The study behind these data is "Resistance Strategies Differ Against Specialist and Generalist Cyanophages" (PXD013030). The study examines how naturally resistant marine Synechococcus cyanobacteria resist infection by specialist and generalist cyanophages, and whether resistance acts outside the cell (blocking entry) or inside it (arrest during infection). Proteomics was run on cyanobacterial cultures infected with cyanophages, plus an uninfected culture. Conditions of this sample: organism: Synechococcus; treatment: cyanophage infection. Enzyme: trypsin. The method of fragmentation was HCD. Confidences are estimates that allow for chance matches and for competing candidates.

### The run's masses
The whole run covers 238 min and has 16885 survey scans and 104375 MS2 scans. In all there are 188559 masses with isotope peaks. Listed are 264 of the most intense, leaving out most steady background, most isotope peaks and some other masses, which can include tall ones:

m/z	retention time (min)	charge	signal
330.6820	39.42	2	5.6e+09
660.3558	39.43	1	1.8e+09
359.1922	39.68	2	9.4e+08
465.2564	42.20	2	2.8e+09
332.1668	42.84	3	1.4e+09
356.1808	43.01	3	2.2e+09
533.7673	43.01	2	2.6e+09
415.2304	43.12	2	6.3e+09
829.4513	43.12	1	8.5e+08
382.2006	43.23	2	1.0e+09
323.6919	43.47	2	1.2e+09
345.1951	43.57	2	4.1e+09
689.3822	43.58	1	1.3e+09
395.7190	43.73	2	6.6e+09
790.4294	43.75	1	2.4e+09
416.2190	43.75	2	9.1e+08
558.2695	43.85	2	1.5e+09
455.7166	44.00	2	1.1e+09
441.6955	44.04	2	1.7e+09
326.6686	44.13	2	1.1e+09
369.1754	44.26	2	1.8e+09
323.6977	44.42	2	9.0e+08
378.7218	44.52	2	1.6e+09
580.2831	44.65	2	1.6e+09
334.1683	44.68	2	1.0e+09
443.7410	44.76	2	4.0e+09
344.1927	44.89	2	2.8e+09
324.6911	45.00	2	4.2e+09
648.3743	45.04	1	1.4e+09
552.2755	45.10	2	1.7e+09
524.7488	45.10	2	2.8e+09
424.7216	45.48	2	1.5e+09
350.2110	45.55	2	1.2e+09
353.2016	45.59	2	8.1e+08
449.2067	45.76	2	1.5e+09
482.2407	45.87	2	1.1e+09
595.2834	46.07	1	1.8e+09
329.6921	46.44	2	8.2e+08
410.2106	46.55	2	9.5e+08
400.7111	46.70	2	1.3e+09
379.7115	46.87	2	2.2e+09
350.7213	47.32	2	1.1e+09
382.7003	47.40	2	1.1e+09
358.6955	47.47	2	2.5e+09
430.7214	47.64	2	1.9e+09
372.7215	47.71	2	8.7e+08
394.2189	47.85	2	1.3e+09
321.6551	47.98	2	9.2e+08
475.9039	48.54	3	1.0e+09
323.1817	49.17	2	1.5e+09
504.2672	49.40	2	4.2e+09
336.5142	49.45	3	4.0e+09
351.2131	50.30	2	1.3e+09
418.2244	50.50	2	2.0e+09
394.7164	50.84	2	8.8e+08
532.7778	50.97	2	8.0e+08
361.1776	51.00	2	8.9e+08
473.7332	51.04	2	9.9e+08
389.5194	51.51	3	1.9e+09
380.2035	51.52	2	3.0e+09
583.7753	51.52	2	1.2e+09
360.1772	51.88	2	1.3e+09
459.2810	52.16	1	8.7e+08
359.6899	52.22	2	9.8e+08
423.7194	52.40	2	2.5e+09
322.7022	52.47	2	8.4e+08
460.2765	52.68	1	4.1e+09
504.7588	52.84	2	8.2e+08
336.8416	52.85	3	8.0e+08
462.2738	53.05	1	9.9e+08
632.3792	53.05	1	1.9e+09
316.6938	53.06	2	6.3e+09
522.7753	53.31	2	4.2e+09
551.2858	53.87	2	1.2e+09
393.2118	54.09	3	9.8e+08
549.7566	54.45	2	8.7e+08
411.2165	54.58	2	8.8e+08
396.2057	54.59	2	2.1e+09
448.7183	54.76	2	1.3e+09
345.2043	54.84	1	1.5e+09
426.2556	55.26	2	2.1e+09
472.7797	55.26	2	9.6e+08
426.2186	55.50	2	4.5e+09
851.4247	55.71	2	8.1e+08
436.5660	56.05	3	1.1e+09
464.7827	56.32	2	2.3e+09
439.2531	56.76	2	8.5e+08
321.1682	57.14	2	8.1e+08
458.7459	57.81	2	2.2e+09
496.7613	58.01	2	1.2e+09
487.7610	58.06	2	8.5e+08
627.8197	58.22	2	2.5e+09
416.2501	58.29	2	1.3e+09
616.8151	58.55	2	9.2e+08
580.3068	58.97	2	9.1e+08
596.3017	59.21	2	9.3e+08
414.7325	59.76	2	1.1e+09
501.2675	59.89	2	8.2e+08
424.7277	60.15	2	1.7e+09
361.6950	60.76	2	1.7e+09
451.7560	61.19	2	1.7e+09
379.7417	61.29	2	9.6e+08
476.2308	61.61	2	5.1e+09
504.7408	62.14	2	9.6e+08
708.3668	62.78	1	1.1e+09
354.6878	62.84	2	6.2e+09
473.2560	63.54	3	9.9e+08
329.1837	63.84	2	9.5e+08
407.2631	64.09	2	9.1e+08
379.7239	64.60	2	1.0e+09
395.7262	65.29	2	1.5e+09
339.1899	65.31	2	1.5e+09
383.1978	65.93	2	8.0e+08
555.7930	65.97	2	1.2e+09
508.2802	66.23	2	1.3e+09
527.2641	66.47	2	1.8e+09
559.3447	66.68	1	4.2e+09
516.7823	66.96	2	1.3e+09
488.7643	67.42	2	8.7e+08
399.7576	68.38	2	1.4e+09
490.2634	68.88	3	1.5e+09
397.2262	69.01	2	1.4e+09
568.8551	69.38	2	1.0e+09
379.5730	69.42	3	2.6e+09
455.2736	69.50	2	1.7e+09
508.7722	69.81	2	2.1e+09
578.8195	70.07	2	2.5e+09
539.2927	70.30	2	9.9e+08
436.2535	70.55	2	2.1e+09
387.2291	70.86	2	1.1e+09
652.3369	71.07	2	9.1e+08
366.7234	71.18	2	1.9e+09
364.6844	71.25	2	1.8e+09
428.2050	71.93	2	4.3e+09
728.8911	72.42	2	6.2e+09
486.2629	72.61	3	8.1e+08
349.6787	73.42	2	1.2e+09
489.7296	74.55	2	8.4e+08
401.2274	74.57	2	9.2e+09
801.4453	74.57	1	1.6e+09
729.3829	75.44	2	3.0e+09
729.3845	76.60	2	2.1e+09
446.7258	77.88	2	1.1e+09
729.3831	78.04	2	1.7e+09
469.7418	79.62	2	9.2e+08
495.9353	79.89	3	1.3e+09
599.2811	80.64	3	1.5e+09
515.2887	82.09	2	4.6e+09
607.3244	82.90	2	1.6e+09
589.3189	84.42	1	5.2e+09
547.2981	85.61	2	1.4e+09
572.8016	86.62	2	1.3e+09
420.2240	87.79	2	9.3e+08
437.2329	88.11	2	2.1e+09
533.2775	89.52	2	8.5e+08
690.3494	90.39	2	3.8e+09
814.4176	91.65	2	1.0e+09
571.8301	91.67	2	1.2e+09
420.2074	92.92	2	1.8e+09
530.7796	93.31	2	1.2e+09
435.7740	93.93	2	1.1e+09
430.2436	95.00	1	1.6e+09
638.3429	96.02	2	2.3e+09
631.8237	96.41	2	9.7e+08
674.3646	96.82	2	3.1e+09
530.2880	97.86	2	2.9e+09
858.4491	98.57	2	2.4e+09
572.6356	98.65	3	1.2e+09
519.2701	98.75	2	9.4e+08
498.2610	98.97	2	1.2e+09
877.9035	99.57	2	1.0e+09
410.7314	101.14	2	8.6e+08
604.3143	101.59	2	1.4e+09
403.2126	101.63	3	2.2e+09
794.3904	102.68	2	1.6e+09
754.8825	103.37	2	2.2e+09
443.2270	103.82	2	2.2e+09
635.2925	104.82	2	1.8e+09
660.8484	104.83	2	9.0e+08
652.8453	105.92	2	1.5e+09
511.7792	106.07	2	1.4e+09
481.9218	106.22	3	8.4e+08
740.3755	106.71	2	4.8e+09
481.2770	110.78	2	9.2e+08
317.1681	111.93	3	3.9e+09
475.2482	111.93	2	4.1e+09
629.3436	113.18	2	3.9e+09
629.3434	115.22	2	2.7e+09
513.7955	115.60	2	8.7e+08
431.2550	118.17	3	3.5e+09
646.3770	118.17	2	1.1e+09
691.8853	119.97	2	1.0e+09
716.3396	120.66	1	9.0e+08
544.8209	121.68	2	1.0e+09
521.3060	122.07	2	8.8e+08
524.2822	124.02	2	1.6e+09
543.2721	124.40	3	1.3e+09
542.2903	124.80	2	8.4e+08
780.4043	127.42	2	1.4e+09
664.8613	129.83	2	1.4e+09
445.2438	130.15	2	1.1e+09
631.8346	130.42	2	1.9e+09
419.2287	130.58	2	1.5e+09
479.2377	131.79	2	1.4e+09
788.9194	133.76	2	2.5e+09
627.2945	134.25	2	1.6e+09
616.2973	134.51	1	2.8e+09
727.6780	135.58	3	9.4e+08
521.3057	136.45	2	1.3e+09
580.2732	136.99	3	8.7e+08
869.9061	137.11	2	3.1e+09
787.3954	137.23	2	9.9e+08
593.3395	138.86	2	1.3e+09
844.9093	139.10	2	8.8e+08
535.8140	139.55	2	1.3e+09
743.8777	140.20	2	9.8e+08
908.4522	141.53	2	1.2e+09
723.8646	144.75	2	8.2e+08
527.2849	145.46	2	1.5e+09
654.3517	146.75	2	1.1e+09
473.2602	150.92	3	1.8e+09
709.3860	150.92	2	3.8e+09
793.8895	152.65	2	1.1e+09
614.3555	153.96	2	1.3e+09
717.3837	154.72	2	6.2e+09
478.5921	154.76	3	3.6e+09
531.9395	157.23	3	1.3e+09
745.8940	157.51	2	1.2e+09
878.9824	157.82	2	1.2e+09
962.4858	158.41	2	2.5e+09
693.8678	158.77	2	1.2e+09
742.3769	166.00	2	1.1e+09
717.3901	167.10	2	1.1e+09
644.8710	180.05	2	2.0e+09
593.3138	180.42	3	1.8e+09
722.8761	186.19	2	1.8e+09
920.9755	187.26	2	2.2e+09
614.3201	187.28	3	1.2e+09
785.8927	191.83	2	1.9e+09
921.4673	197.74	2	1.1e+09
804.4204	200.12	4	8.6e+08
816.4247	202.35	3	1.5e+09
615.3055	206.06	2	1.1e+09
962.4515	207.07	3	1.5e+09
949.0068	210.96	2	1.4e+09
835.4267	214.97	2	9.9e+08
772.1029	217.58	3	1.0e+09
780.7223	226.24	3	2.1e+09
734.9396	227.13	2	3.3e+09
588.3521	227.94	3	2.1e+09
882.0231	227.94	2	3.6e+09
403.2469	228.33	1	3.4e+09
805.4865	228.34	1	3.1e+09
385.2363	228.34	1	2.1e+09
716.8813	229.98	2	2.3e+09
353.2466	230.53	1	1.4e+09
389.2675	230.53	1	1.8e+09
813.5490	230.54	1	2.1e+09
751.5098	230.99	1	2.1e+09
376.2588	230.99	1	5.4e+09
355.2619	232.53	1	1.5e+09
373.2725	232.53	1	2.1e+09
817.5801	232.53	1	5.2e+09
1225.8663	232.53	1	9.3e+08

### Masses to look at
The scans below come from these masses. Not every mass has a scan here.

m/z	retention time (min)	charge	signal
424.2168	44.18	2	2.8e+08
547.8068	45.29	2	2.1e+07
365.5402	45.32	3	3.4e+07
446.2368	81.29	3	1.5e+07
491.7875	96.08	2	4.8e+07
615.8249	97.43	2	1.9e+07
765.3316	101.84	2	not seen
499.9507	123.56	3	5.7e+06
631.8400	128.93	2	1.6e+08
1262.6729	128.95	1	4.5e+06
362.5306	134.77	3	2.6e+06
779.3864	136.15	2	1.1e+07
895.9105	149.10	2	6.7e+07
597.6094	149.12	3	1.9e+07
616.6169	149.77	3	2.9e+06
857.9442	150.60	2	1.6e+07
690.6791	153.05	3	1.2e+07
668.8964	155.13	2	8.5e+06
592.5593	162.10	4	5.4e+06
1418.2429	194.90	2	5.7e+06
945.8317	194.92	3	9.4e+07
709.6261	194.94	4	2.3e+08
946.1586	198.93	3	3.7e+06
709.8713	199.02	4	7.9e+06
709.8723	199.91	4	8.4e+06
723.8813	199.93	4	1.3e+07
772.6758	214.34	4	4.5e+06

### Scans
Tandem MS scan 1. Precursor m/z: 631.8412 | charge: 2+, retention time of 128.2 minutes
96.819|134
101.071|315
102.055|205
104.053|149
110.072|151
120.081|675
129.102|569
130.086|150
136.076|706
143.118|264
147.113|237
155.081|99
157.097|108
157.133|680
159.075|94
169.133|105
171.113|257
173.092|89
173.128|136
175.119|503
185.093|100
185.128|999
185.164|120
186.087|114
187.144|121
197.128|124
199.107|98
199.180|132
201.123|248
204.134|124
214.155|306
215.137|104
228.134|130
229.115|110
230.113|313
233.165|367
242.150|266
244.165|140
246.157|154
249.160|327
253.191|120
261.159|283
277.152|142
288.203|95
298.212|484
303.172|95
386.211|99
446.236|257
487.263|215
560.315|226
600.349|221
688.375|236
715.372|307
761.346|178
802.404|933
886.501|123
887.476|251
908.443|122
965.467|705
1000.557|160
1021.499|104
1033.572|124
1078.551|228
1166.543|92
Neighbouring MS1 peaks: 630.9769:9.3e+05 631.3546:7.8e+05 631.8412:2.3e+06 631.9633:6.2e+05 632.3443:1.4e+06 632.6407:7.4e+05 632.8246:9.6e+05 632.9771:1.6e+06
Ion assignments:
230.113  y3 +PGG
386.211  y4 +R
487.263  y5 +T
600.349  y6 +I
715.372  y7 +D
802.404  y8 +S
965.467  y9 +Y
1078.551  y10 +L
185.128  b2 +AL
298.212  b3 +L
1033.572  b9
157.133  a2
136.076  imm Y
Suggested sequence: ALLYSDITRPGG (prob. 99%)

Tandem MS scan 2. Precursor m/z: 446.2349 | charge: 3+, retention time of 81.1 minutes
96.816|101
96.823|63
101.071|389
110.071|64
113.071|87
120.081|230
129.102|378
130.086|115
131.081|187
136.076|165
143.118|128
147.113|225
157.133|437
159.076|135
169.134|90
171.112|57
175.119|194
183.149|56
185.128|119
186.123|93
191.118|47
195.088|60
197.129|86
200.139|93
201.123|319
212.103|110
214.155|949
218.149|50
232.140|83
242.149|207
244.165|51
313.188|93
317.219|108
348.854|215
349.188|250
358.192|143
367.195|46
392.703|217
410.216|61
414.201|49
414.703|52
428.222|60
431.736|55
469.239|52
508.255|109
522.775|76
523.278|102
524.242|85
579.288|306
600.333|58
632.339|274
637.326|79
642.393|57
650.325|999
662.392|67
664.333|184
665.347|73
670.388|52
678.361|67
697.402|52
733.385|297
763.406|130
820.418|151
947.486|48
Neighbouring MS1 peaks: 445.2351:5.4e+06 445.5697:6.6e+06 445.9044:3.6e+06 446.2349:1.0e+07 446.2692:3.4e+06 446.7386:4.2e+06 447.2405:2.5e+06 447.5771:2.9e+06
Ion assignments:
175.119  y1 +R
508.255  y3 +FE(+57.02)
664.333  y5 +VG
763.406  y6 +V
120.081  imm F
Suggested sequence: TRC(+57.02)RVVGFE(+57.02)R (prob. 30%); else (+57.02)-TRC(+57.02)RVVGFER (prob. 5%)

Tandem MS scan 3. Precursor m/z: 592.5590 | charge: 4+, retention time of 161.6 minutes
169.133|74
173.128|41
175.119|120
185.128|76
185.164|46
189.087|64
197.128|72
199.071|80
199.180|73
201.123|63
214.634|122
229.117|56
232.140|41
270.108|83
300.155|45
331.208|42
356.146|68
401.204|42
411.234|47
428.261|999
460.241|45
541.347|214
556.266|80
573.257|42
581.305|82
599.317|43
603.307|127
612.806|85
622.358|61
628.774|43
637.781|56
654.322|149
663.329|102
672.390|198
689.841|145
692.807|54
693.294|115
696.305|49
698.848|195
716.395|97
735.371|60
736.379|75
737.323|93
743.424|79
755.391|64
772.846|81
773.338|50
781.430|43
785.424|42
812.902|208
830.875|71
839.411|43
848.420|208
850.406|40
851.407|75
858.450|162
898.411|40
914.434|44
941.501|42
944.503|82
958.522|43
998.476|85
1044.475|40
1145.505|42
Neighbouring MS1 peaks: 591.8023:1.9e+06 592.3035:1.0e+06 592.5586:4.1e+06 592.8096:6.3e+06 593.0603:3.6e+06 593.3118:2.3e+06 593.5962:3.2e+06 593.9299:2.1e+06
Ion assignments:
175.119  y1 +R
232.140  y2 +G
331.208  y3 +V
428.261  y4 +P
214.634  y4^2
541.347  y5 +I
672.390  y6 +M
743.424  y7 +A
858.450  y8 +D
581.305  b5
556.266  b10^2
612.806  b11^2 +I
663.329  b12^2 +T
698.848  b13^2 +A
755.391  b14^2 +I
812.902  b15^2 +D
848.420  b16^2 +A
411.234  y4-17
654.322  b12-18^2
689.841  b13-18^2
839.411  b16-18^2
169.133  int PV-28
185.128  int AI
197.128  int PV
201.123  int ID-28
229.117  int ID
300.155  int AID
401.204  int TAID
Suggested sequence: KSVHEPM(+15.99)QTGITAIDAMIPVGR (prob. 99%)

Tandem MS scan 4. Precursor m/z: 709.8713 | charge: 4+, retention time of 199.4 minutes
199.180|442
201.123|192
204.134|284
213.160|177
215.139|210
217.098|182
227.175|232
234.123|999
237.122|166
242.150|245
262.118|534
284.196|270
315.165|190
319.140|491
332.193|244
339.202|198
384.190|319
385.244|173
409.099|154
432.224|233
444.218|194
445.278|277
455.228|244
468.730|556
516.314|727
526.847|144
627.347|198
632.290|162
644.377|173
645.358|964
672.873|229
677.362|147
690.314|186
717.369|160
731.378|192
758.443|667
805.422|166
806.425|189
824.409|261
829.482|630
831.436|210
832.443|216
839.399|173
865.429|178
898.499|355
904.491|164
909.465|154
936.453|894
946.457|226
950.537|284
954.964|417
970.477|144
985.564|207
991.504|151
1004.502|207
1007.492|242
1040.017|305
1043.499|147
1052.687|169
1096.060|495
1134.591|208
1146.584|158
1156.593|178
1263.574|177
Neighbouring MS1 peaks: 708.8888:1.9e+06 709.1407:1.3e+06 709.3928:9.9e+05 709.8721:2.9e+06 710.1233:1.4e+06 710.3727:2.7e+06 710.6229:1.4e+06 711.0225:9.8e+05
Ion assignments:
204.134  y2 +GK
332.193  y3 +Q
445.278  y4 +L
516.314  y5 +A
645.358  y6 +Q(+0.98)
758.443  y7 +L
829.482  y8 +A
985.564  y10 +GV
1096.060  y20^2
1146.584  y21^2 +T
262.118  b2 +NF
319.140  b3 +G
432.224  b4 +L
954.964  b17^2
1004.502  b18^2 +V
1040.017  b19^2 +A
731.378  b20^3 +L
315.165  y3-17
946.457  b17-17^2
234.123  a2
199.180  int LL-28
215.139  int LT
227.175  int LL
242.150  int LQ
284.196  int GLL
385.244  int GLLT
Suggested sequence: NFGLLTPIEQHHAETYGVALQ(+0.98)ALQGK (prob. 98%)

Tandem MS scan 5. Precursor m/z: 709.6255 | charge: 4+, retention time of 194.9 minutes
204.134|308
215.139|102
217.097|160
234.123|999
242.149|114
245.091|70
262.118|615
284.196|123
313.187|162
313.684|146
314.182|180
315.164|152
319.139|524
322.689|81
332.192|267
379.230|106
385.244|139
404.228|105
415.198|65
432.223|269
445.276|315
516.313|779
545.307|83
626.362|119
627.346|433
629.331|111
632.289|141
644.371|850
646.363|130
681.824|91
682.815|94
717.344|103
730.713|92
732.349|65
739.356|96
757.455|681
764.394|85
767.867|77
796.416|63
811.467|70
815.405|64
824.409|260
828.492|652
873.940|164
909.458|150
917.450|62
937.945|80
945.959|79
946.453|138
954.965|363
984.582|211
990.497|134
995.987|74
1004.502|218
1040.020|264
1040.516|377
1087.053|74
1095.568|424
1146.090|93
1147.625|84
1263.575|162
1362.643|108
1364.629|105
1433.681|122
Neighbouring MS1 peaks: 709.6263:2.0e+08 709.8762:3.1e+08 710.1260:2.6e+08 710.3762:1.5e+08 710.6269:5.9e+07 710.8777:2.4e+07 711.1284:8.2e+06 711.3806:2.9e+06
Relative to scan 4, the neutral mass is about 0.98 Da lighter. Recurring here: scan 4's b4, b17^2, b18^2, b19^2, y2, y3, y4 and y5. Moved by the same mass, divided by the ion's charge: scan 4's y6 to 644.371, y7 to 757.455, y8 to 828.492, y10 to 984.582, y20^2 to 1095.568.
Ion assignments:
204.134  y2 +GK
332.192  y3 +Q
445.276  y4 +L
516.313  y5 +A
644.371  y6 +Q
322.689  y6^2
757.455  y7 +L
379.230  y7^2
828.492  y8 +A
984.582  y10 +GV
990.497  y18^2
1095.568  y20^2 +PI
730.713  y20^3
1146.090  y21^2 +T
764.394  y21^3
262.118  b2 +NF
319.139  b3 +G
432.223  b4 +L
545.307  b5 +L
954.965  b17^2
1004.502  b18^2 +V
1040.020  b19^2 +A
314.182  y3-18
315.164  y3-17
627.346  y6-17
811.467  y8-17
1087.053  y20-17^2
245.091  b2-17
415.198  b4-17
629.331  b6-17
917.450  b16-18^2
945.959  b17-18^2
946.453  b17-17^2
995.987  b18-17^2
234.123  a2
404.228  a4
215.139  int LT
242.149  int LQ
284.196  int GLL
313.187  int ALQ
385.244  int GLLT
1040.516  b19^2 isotope
Suggested sequence: NFGLLTPIEQHHAETYGVALQALQGK (prob. 99%)

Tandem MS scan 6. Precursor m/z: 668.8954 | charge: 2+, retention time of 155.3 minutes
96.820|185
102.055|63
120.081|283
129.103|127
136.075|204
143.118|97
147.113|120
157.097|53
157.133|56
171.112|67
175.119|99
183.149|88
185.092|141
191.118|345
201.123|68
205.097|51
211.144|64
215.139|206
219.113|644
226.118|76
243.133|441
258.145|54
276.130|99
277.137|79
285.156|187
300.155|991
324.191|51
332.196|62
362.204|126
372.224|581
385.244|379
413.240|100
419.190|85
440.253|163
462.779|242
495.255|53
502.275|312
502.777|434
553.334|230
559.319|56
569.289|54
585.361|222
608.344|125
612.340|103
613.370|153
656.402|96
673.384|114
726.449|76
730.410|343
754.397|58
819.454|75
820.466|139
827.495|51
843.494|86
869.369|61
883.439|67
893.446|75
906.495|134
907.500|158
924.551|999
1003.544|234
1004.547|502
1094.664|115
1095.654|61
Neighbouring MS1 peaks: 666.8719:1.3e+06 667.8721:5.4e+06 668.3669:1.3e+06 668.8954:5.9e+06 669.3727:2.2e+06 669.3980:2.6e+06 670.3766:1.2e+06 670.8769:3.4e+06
Ion assignments:
147.113  y1 +K
372.224  y3 +PQ
613.370  y6 +GAI
726.449  y7 +L
827.495  y8 +T
924.551  y9 +P
462.779  y9^2
1094.664  y11 +GL
243.133  b2 +LE
300.155  b3 +G
413.240  b4 +L
129.103  y1-18
258.145  y2-17
215.139  a2
385.244  a4
440.253  int PTLGA
553.334  int PTLGAI
102.055  imm E
Suggested sequence: LEGLPTLGAIPQK (prob. 99%)
Likely also present: AFLPSYAPIVEK, charge 2, m/z 667.87; its peaks: b2 219.113, b3 332.196, y5 585.361, y6 656.402, y8 906.495, y9 1003.544

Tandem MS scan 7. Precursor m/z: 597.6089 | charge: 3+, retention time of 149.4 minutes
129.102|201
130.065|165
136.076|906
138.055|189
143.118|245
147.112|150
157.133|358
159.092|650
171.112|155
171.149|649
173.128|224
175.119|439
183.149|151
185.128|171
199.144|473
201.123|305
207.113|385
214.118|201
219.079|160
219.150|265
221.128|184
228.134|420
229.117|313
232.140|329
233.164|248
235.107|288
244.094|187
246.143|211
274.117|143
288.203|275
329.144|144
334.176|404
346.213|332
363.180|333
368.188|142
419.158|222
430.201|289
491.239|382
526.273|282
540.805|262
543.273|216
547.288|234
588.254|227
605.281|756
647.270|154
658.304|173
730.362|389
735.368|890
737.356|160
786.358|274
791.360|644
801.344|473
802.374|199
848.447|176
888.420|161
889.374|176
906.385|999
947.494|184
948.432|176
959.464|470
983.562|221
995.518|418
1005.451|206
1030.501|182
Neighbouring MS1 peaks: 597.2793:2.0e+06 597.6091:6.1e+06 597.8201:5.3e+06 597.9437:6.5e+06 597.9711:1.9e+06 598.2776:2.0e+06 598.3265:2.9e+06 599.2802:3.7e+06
Ion assignments:
175.119  y1 +R
232.140  y2 +G
363.180  y3 +M
491.239  y4 +Q
605.281  y5 +N
791.360  y6 +W
906.385  y7 +D
1005.451  y8 +V
214.118  b2 +VN
329.144  b3 +D
543.273  b5 +TL
658.304  b6 +D
786.358  b7 +Q
588.254  y5-17
159.092  imm W
Suggested sequence: VNDTLDQVDWNQMGR (prob. 99%)

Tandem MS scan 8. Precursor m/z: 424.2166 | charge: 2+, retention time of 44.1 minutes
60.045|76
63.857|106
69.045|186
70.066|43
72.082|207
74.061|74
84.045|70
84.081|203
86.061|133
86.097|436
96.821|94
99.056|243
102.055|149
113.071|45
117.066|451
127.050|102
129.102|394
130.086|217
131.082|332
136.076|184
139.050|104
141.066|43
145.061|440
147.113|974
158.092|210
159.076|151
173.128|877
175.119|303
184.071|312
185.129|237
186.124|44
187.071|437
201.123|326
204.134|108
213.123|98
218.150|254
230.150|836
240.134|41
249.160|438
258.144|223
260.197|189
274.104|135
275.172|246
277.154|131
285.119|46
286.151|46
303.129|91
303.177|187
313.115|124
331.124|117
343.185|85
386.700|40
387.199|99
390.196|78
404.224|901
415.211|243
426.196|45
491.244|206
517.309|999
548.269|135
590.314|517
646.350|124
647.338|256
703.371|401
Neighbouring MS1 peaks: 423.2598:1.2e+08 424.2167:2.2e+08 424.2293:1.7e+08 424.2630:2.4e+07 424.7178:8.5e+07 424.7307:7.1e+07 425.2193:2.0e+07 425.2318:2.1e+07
Ion assignments:
175.119  y1 +R
303.177  y2 +Q
404.224  y3 +T
517.309  y4 +L
646.350  y5 +E
703.371  y6 +G
145.061  b2 +GS
331.124  b4 +GE
158.092  y1-17
286.151  y2-17
387.199  y3-17
343.185  y6-18^2
386.700  y7-18^2
127.050  b2-18
184.071  b3-18
313.115  b4-18
426.196  b5-18
117.066  a2
303.129  a4
415.211  precursor-18^2
274.104  int SGE
60.045  imm S
74.061  imm T
84.045  imm E-18
86.097  imm L/I
102.055  imm E
Suggested sequence: GSGELTQR (prob. 99%)

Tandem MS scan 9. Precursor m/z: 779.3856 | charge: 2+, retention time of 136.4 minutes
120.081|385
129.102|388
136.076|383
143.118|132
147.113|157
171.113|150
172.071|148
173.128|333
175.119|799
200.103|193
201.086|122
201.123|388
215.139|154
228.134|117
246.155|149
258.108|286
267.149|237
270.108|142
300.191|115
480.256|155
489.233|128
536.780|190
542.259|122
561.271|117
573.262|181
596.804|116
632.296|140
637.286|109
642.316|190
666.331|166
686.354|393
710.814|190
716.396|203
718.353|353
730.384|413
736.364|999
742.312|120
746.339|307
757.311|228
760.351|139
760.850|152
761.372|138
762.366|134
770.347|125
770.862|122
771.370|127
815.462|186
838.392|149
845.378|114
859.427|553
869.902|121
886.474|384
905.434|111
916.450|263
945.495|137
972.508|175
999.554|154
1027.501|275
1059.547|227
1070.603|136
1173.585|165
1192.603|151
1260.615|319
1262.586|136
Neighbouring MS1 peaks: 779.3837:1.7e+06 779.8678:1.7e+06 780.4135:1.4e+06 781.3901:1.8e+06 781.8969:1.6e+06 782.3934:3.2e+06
Ion assignments:
175.119  y1 +R
916.450  y7
536.780  y8^2 +R
686.354  y11^2 +AVE
258.108  b3 +GEA
642.316  b6 +VER
Suggested sequence: GEAVERPPVWMMR (prob. 90%)

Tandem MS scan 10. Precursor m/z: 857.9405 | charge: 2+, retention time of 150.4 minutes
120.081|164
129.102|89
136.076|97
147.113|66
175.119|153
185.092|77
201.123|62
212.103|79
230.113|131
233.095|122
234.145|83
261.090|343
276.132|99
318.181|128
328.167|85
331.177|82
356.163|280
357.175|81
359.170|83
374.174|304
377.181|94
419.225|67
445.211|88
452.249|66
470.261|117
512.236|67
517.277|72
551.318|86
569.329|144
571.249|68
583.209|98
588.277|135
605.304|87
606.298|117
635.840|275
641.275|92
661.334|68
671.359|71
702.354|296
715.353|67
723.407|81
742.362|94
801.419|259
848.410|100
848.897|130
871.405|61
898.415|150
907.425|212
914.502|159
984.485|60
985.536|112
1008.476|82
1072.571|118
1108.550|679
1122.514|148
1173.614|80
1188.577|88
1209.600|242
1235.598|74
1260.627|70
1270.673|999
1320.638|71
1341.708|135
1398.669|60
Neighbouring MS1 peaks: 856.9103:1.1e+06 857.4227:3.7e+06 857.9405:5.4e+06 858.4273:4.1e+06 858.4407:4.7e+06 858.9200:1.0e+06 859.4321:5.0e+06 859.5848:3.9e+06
Ion assignments:
175.119  y1 +R
517.277  y5
702.354  y7 +GQ
801.419  y8 +V
914.502  y9 +I
985.536  y10 +A
1072.571  y11 +S
1173.614  y12 +T
1270.673  y13 +P
635.840  y13^2
1341.708  y14 +A
671.359  y14^2
261.090  b2 +EM
374.174  b3 +L
445.211  b4 +A
356.163  b3-18
233.095  a2
357.175  int APTS
470.261  int PTSAI
569.329  int PTSAIV
Suggested sequence: EMLAPTSAIVGQGLGDR (prob. 99%)

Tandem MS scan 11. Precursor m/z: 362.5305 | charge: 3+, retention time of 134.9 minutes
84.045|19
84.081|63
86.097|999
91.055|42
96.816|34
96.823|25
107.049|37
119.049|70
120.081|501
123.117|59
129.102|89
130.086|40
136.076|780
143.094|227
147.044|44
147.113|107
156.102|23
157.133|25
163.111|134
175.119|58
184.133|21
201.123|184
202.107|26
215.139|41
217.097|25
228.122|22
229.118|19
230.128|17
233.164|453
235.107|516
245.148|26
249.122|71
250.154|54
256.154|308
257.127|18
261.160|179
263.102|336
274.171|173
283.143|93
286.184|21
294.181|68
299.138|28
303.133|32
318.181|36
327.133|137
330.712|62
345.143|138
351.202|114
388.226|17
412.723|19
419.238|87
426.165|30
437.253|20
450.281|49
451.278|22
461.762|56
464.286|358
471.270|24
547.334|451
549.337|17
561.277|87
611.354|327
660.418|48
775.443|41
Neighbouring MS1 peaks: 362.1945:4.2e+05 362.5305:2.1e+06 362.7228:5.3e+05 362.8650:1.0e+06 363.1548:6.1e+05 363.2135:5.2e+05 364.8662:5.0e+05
Ion assignments:
147.113  y1 +K
450.281  y3 +FR
547.334  y4 +P
274.171  y4^2
660.418  y5 +I
330.712  y5^2
775.443  y6 +D
388.226  y6^2
461.762  y7^2 +F
426.165  b3 +YFD
129.102  y1-18
130.086  y1-17
286.184  y2-17
283.143  a2
201.123  int DI-28
229.118  int DI
235.107  int FD-28
263.102  int FD
84.081  imm K-17
86.097  imm L/I
120.081  imm F
136.076  imm Y
Suggested sequence: YFDIPFRK (prob. 99%)

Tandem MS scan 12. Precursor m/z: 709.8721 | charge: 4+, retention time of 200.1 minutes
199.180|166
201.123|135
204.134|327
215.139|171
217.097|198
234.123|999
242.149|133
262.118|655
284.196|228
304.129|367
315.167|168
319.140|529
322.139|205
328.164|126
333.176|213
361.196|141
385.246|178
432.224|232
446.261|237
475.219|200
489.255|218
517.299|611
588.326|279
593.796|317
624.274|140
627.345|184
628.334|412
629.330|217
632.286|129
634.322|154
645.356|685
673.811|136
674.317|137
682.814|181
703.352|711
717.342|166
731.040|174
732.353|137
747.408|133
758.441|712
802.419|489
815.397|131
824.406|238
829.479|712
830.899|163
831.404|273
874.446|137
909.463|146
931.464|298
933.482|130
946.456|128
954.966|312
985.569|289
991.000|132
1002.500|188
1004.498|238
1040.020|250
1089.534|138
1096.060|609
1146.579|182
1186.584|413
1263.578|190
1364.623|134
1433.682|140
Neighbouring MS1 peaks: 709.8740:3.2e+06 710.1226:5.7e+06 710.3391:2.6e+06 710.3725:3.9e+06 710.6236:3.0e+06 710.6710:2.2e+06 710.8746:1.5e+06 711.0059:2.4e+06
The same precursor as scan 4. A modification may sit on another residue here, which would move the fragments between the two sites. Shared peaks include that scan's b19^2, y2, y6, y7, y8, y10, y20^2 and y21^2.
Ion assignments:
204.134  y2 +GK
333.176  y3 +Q(+0.98)
446.261  y4 +L
517.299  y5 +A
645.356  y6 +Q
758.441  y7 +L
829.479  y8 +A
985.569  y10 +GV
991.000  y18^2
1096.060  y20^2 +PI
731.040  y20^3
1146.579  y21^2 +T
802.419  y22^3 +L
262.118  b2 +NF
319.140  b3 +G
432.224  b4 +L
954.966  b17^2
1004.498  b18^2 +V
1040.020  b19^2 +A
315.167  y3-18
629.330  b6-17
946.456  b17-17^2
234.123  a2
215.139  int LT
242.149  int LQ
284.196  int GLL
304.129  int TYG-18
322.139  int TYG
385.246  int GLLT
Suggested sequence: NFGLLTPIEQHHAETYGVALQALQ(+0.98)GK (prob. 99%)

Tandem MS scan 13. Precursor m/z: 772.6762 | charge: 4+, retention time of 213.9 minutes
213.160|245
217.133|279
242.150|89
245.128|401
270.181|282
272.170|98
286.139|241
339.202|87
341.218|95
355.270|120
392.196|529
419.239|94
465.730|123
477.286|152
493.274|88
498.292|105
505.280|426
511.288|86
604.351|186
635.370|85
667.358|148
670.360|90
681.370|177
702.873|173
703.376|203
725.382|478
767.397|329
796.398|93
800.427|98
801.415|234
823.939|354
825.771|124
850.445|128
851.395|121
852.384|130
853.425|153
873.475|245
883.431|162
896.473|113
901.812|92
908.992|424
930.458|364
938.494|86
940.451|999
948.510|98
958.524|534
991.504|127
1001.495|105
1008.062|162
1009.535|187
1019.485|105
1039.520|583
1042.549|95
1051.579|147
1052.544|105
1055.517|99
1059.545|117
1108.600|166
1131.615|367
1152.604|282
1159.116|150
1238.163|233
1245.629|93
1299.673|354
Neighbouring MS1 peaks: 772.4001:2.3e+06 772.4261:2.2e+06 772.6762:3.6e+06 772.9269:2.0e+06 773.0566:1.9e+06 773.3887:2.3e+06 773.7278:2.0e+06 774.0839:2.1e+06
Ion assignments:
245.128  y5^2
667.358  y13^2
702.873  y14^2 +A
767.397  y15^2 +E
823.939  y16^2 +L
873.475  y17^2 +V
908.992  y18^2 +A
958.524  y19^2 +V
1008.062  y20^2 +V
1051.579  y21^2 +S
1108.600  y22^2 +N
1159.116  y23^2 +T
1238.163  y25^2 +GT
825.771  y25^3
901.812  y27^3 +DL
213.160  b2 +IV
270.181  b3 +G
498.292  b5 +ID
286.139  int GID
703.376  y14^2 isotope
Suggested sequence: IVGIDLGTTNSVVAVLEAGRPHVIANAEGGR with an M+2 precursor (prob. 99%)

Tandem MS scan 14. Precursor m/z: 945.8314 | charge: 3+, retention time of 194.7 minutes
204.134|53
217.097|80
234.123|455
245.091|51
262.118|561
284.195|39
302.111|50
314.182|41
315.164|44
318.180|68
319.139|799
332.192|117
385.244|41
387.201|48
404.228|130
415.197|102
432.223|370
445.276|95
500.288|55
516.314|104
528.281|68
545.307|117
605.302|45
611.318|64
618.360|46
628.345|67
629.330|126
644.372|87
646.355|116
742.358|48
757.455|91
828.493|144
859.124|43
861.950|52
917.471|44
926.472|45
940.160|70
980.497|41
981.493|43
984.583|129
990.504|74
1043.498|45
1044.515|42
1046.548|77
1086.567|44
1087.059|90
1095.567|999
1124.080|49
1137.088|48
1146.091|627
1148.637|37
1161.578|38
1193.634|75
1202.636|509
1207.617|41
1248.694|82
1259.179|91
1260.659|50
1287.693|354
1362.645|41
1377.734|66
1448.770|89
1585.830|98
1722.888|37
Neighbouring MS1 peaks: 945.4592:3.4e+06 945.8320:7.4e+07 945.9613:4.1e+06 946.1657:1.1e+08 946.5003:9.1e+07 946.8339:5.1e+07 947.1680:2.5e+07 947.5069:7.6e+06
The same neutral mass as scan 5, at another charge and at about the same time. Recurring here: scan 5's y5, y6, y7, y8, y10, y18^2, y20^2 and y21^2.
Ion assignments:
204.134  y2 +GK
332.192  y3 +Q
445.276  y4 +L
516.314  y5 +A
644.372  y6 +Q
757.455  y7 +L
828.493  y8 +A
984.583  y10 +GV
1248.694  y12 +TY
1377.734  y13 +E
1448.770  y14 +A
1585.830  y15 +H
1722.888  y16 +H
861.950  y16^2
990.504  y18^2 +EQ
1095.567  y20^2 +PI
1146.091  y21^2 +T
1202.636  y22^2 +L
1259.179  y23^2 +L
1287.693  y24^2 +G
262.118  b2 +NF
319.139  b3 +G
432.223  b4 +L
545.307  b5 +L
646.355  b6 +T
314.182  y3-18
315.164  y3-17
917.471  y17-17^2
981.493  y18-18^2
1086.567  y20-18^2
1087.059  y20-17^2
1137.088  y21-18^2
1193.634  y22-18^2
245.091  b2-17
302.111  b3-17
415.197  b4-17
528.281  b5-17
628.345  b6-18
629.330  b6-17
234.123  a2
404.228  a4
618.360  a6
940.160  precursor-17^3
284.195  int GLL
318.180  int FGL
385.244  int GLLT
605.302  int PIEQH
742.358  int PIEQHH
Suggested sequence: NFGLLTPIEQHHAETYGVALQALQGK (prob. 99%)

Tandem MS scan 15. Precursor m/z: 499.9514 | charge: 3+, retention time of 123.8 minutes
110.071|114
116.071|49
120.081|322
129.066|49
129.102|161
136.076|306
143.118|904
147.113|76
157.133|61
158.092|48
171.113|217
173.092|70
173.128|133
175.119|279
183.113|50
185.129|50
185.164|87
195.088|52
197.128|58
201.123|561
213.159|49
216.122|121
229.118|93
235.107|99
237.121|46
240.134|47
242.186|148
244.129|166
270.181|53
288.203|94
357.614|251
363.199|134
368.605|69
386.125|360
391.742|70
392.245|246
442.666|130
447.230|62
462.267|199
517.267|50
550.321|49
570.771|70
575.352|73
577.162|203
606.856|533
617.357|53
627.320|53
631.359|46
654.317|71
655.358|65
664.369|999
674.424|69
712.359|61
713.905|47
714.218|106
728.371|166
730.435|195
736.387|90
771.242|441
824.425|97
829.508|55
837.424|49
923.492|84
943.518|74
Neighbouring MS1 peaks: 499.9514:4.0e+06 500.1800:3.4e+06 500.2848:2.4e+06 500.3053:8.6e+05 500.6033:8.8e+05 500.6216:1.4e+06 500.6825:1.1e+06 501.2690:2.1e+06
Ion assignments:
175.119  y1 +R
363.199  y3 +TS
462.267  y4 +V
575.352  y5 +L
674.424  y6 +V
943.518  y9 +PGD
606.856  y11^2 +IR
664.369  y12^2 +D
713.905  y13^2 +V
171.113  b2 +AV
824.425  b8
923.492  b9 +V
158.092  y1-17
655.358  y12-18^2
143.118  a2
Suggested sequence: AVDIRPGDVLVTSR (prob. 99%)

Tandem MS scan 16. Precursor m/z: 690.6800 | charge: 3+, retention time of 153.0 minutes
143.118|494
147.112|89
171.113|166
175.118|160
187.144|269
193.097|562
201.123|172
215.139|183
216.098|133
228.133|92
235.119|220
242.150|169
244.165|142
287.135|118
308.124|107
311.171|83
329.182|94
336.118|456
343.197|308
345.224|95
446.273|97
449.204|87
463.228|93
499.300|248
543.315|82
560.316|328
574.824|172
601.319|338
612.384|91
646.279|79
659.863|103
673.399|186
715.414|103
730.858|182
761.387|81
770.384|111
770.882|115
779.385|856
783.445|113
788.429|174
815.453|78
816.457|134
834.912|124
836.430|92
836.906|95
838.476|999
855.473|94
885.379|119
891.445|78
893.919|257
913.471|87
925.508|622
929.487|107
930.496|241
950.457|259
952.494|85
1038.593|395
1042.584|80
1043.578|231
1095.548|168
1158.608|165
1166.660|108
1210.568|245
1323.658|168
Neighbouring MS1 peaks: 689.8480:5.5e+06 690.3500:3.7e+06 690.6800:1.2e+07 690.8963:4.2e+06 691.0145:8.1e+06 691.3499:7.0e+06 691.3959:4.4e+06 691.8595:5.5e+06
Ion assignments:
175.118  y1 +R
345.224  y3 +GL
446.273  y4 +T
560.316  y5 +N
673.399  y6 +I
788.429  y7 +D
1095.548  y10 +GSY
1210.568  y11 +D
1323.658  y12 +L
730.858  y13^2 +H
779.385  y14^2 +P
836.906  y15^2 +D
893.919  y16^2 +N
950.457  y17^2 +I
171.113  b2 +GL
770.384  y14-18^2
770.882  y14-17^2
143.118  a2
308.124  int GSY
311.171  int INT-18
329.182  int INT
463.228  int DPHL
Suggested sequence: GLINDPHLDGSYDINTGLR (prob. 99%)
Likely also present: TLQLSPELPLNR, charge 2, m/z 690.90; its peaks: b2 215.139, b3 343.197, y4 499.300, b5 543.315, y5 612.384, y7 838.476, y8 925.508, y9 1038.593, y10 1166.660

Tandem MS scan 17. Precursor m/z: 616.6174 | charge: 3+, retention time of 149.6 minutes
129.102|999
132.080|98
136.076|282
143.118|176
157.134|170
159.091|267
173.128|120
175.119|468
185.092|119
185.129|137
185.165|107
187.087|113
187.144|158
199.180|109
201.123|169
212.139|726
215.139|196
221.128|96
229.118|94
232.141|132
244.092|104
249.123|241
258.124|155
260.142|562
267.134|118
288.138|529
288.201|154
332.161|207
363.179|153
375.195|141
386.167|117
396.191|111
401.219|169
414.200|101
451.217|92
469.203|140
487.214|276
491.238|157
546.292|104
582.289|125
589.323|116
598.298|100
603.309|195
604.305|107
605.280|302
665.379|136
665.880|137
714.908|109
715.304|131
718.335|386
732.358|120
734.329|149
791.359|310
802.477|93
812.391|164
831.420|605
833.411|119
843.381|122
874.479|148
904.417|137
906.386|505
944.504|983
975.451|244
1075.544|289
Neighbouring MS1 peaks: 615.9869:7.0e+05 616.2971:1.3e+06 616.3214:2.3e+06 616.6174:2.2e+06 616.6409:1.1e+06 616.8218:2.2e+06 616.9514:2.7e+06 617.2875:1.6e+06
Relative to scan 7, this peptide measures about 57.03 Da heavier. Shared peaks include that scan's y1, y2, y3, y4, y5, y6 and y7. Shifted by that mass: that scan's b3 to 386.167, b7 to 843.381.
Ion assignments:
175.119  y1 +R
232.141  y2 +G
363.179  y3 +M
491.238  y4 +Q
605.280  y5 +N
791.359  y6 +W
906.386  y7 +D
386.167  b3 +(+57.02)-VND
487.214  b4 +T
843.381  b7 +LDQ
469.203  b4-18
582.289  b5-18
129.102  a1
159.091  imm W
Suggested sequence: (+57.02)-VNDTLDQVDWNQMGR (prob. 70%)

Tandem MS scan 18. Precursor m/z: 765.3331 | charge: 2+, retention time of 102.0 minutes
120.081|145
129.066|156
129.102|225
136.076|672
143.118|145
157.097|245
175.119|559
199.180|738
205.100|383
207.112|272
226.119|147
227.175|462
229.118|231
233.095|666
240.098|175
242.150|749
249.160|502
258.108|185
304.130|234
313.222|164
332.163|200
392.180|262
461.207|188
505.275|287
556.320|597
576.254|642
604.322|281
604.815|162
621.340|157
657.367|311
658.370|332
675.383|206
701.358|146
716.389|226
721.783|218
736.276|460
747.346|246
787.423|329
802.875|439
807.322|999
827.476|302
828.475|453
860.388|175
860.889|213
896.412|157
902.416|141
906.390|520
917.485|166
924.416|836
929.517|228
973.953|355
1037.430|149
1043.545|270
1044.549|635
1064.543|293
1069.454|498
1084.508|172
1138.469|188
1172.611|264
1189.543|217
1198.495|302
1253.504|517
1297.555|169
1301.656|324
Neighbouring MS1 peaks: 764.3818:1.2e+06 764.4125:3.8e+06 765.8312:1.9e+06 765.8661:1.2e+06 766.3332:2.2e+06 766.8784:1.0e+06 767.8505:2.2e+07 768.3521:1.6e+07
Ion assignments:
175.119  y1 +R
576.254  y5
807.322  y7 +AC(+57.02)
906.390  y8 +V
1069.454  y9 +Y
1198.495  y10 +E
1297.555  y11 +V
233.095  b2 +TM
332.163  b3 +V
461.207  b4 +E
205.100  a2
392.180  int VEY
136.076  imm Y
Suggested sequence: TMVEYVAC(+57.02)PSC(+57.02)GR (prob. 99%)

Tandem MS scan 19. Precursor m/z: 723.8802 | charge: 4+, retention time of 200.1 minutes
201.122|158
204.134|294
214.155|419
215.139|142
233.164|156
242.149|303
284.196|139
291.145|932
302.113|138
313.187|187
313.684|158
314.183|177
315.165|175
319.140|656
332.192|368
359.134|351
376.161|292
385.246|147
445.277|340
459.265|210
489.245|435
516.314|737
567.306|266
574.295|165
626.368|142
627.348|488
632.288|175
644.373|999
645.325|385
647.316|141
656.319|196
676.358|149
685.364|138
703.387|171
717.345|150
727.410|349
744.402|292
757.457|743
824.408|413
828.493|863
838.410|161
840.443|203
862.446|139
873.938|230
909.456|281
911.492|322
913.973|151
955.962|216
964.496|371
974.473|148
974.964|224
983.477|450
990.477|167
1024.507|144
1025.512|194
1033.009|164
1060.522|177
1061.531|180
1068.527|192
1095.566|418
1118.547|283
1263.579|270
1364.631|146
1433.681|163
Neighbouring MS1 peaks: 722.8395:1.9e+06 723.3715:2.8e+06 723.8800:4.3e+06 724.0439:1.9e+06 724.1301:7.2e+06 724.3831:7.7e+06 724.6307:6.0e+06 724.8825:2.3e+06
Ion assignments:
204.134  y2 +GK
332.192  y3 +Q
445.277  y4 +L
516.314  y5 +A
644.373  y6 +Q
757.457  y7 +L
828.493  y8 +A
1095.566  y20^2
319.140  b2 +(+57.02)-NF
376.161  b3 +G
489.245  b4 +L
983.477  b17^2
1033.009  b18^2 +V
1068.527  b19^2 +A
314.183  y3-18
315.165  y3-17
627.348  y6-17
302.113  b2-17
359.134  b3-17
685.364  b6-18
974.473  b17-18^2
974.964  b17-17^2
291.145  a2
214.155  int LQ-28
215.139  int LT
242.149  int LQ
284.196  int GLL
313.187  int ALQ
385.246  int GLLT
Suggested sequence: (+57.02)-NFGLLTPIEQHHAETYGVALQALQGK (prob. 35%)

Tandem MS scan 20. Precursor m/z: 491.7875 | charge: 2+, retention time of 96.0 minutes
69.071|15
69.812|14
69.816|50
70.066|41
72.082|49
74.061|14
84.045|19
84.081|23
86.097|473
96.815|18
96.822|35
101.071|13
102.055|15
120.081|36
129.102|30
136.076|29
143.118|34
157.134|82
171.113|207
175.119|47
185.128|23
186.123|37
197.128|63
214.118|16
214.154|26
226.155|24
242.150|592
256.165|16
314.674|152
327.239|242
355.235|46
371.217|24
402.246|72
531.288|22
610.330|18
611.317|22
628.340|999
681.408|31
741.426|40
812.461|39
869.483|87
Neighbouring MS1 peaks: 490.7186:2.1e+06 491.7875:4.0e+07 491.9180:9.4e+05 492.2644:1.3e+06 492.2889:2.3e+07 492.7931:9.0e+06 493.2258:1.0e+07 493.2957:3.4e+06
Ion assignments:
175.119  y1 +R
402.246  y4 +GGL
531.288  y5 +E
628.340  y6 +P
314.674  y6^2
741.426  y7 +I
371.217  y7^2
812.461  y8 +A
869.483  y9 +G
171.113  b2 +IG
242.150  b3 +A
355.235  b4 +I
610.330  y6-18
611.317  y6-17
143.118  a2
214.154  a3
327.239  a4
157.134  int AI-28
185.128  int AI
70.066  imm P
84.045  imm E-18
86.097  imm L/I
102.055  imm E
Suggested sequence: IGAIPEGGLR (prob. 99%)

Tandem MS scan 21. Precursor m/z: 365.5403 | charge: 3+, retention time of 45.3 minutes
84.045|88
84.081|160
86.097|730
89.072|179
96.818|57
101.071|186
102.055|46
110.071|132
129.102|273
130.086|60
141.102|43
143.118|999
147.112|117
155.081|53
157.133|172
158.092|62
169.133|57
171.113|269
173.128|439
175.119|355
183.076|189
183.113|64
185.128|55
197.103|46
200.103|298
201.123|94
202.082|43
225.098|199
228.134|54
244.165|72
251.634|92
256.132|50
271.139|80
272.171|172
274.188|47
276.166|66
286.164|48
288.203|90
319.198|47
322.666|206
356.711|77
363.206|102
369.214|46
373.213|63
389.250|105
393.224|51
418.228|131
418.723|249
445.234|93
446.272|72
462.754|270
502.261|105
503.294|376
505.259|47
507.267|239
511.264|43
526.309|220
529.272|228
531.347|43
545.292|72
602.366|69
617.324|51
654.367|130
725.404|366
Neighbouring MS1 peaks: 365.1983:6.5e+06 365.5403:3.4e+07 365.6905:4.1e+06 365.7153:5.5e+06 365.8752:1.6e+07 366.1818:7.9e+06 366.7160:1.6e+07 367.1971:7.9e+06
Ion assignments:
175.119  y1 +R
288.203  y2 +L
389.250  y3 +T
526.309  y4 +H
654.367  y5 +Q
725.404  y6 +A
363.206  y6^2
462.754  y8^2 +AQ
171.113  b2 +AV
158.092  y1-17
418.228  y7-18^2
418.723  y7-17^2
143.118  a2
200.103  int AQ
271.139  int AQA
84.045  imm Q-17
86.097  imm L/I
101.071  imm Q
110.071  imm H
Suggested sequence: AVAQAQHTLR (prob. 99%)

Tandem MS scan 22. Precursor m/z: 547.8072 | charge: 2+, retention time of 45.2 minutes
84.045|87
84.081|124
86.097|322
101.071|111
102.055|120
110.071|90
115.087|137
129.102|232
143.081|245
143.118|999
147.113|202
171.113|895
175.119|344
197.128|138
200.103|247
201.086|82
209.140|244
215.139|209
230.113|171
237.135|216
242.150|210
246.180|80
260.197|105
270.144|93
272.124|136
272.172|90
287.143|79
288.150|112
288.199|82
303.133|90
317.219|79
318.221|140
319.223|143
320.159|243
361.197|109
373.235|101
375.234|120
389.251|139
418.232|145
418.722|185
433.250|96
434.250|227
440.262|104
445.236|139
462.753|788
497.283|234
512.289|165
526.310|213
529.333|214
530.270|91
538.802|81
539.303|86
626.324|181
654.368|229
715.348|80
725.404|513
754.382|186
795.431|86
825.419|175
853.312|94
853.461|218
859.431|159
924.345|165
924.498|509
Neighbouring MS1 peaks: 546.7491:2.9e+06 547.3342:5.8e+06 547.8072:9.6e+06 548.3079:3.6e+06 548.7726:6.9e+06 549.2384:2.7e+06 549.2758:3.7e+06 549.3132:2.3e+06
Same neutral mass as scan 21, at another charge and at about the same time. Shared peaks include scan 21's b2, y1, y2, y3, y4, y5, y6 and y8^2.
Ion assignments:
175.119  y1 +R
288.199  y2 +L
389.251  y3 +T
526.310  y4 +H
654.368  y5 +Q
725.404  y6 +A
853.461  y7 +Q
924.498  y8 +A
462.753  y8^2
512.289  y9^2 +V
171.113  b2 +AV
242.150  b3 +A
418.232  y7-18^2
418.722  y7-17^2
143.118  a2
538.802  precursor-18^2
197.128  int TL-18
200.103  int AQ
215.139  int TL
84.045  imm Q-17
86.097  imm L/I
101.071  imm Q
110.071  imm H
539.303  precursor-18^2 isotope
Suggested sequence: AVAQAQHTLR (prob. 99%)

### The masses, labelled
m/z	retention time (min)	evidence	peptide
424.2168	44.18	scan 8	GSGELTQR
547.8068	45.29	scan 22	AVAQAQHTLR
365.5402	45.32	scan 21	AVAQAQHTLR
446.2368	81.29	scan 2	TRC(+57.02)RVVGFE(+57.02)R (only a guess)
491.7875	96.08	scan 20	IGAIPEGGLR
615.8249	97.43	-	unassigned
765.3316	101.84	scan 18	TMVEYVAC(+57.02)PSC(+57.02)GR
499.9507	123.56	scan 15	AVDIRPGDVLVTSR
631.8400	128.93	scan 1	ALLYSDITRPGG
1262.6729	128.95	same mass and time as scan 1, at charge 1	ALLYSDITRPGG
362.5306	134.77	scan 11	YFDIPFRK
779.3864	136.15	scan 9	GEAVERPPVWMMR
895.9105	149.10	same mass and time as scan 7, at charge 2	VNDTLDQVDWNQMGR
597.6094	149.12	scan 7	VNDTLDQVDWNQMGR
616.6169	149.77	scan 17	(+57.02)-VNDTLDQVDWNQMGR (uncertain)
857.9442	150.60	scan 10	EMLAPTSAIVGQGLGDR
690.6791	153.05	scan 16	GLINDPHLDGSYDINTGLR
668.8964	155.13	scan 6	LEGLPTLGAIPQK
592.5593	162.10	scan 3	KSVHEPM(+15.99)QTGITAIDAMIPVGR
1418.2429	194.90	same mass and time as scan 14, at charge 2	NFGLLTPIEQHHAETYGVALQALQGK
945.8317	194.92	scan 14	NFGLLTPIEQHHAETYGVALQALQGK
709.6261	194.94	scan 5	NFGLLTPIEQHHAETYGVALQALQGK
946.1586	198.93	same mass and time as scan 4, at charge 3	NFGLLTPIEQHHAETYGVALQ(+0.98)ALQGK
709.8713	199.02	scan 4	NFGLLTPIEQHHAETYGVALQ(+0.98)ALQGK
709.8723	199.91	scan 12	NFGLLTPIEQHHAETYGVALQALQ(+0.98)GK
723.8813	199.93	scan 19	(+57.02)-NFGLLTPIEQHHAETYGVALQALQGK (only a guess)
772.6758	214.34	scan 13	IVGIDLGTTNSVVAVLEAGRPHVIANAEGGR with an M+2 precursor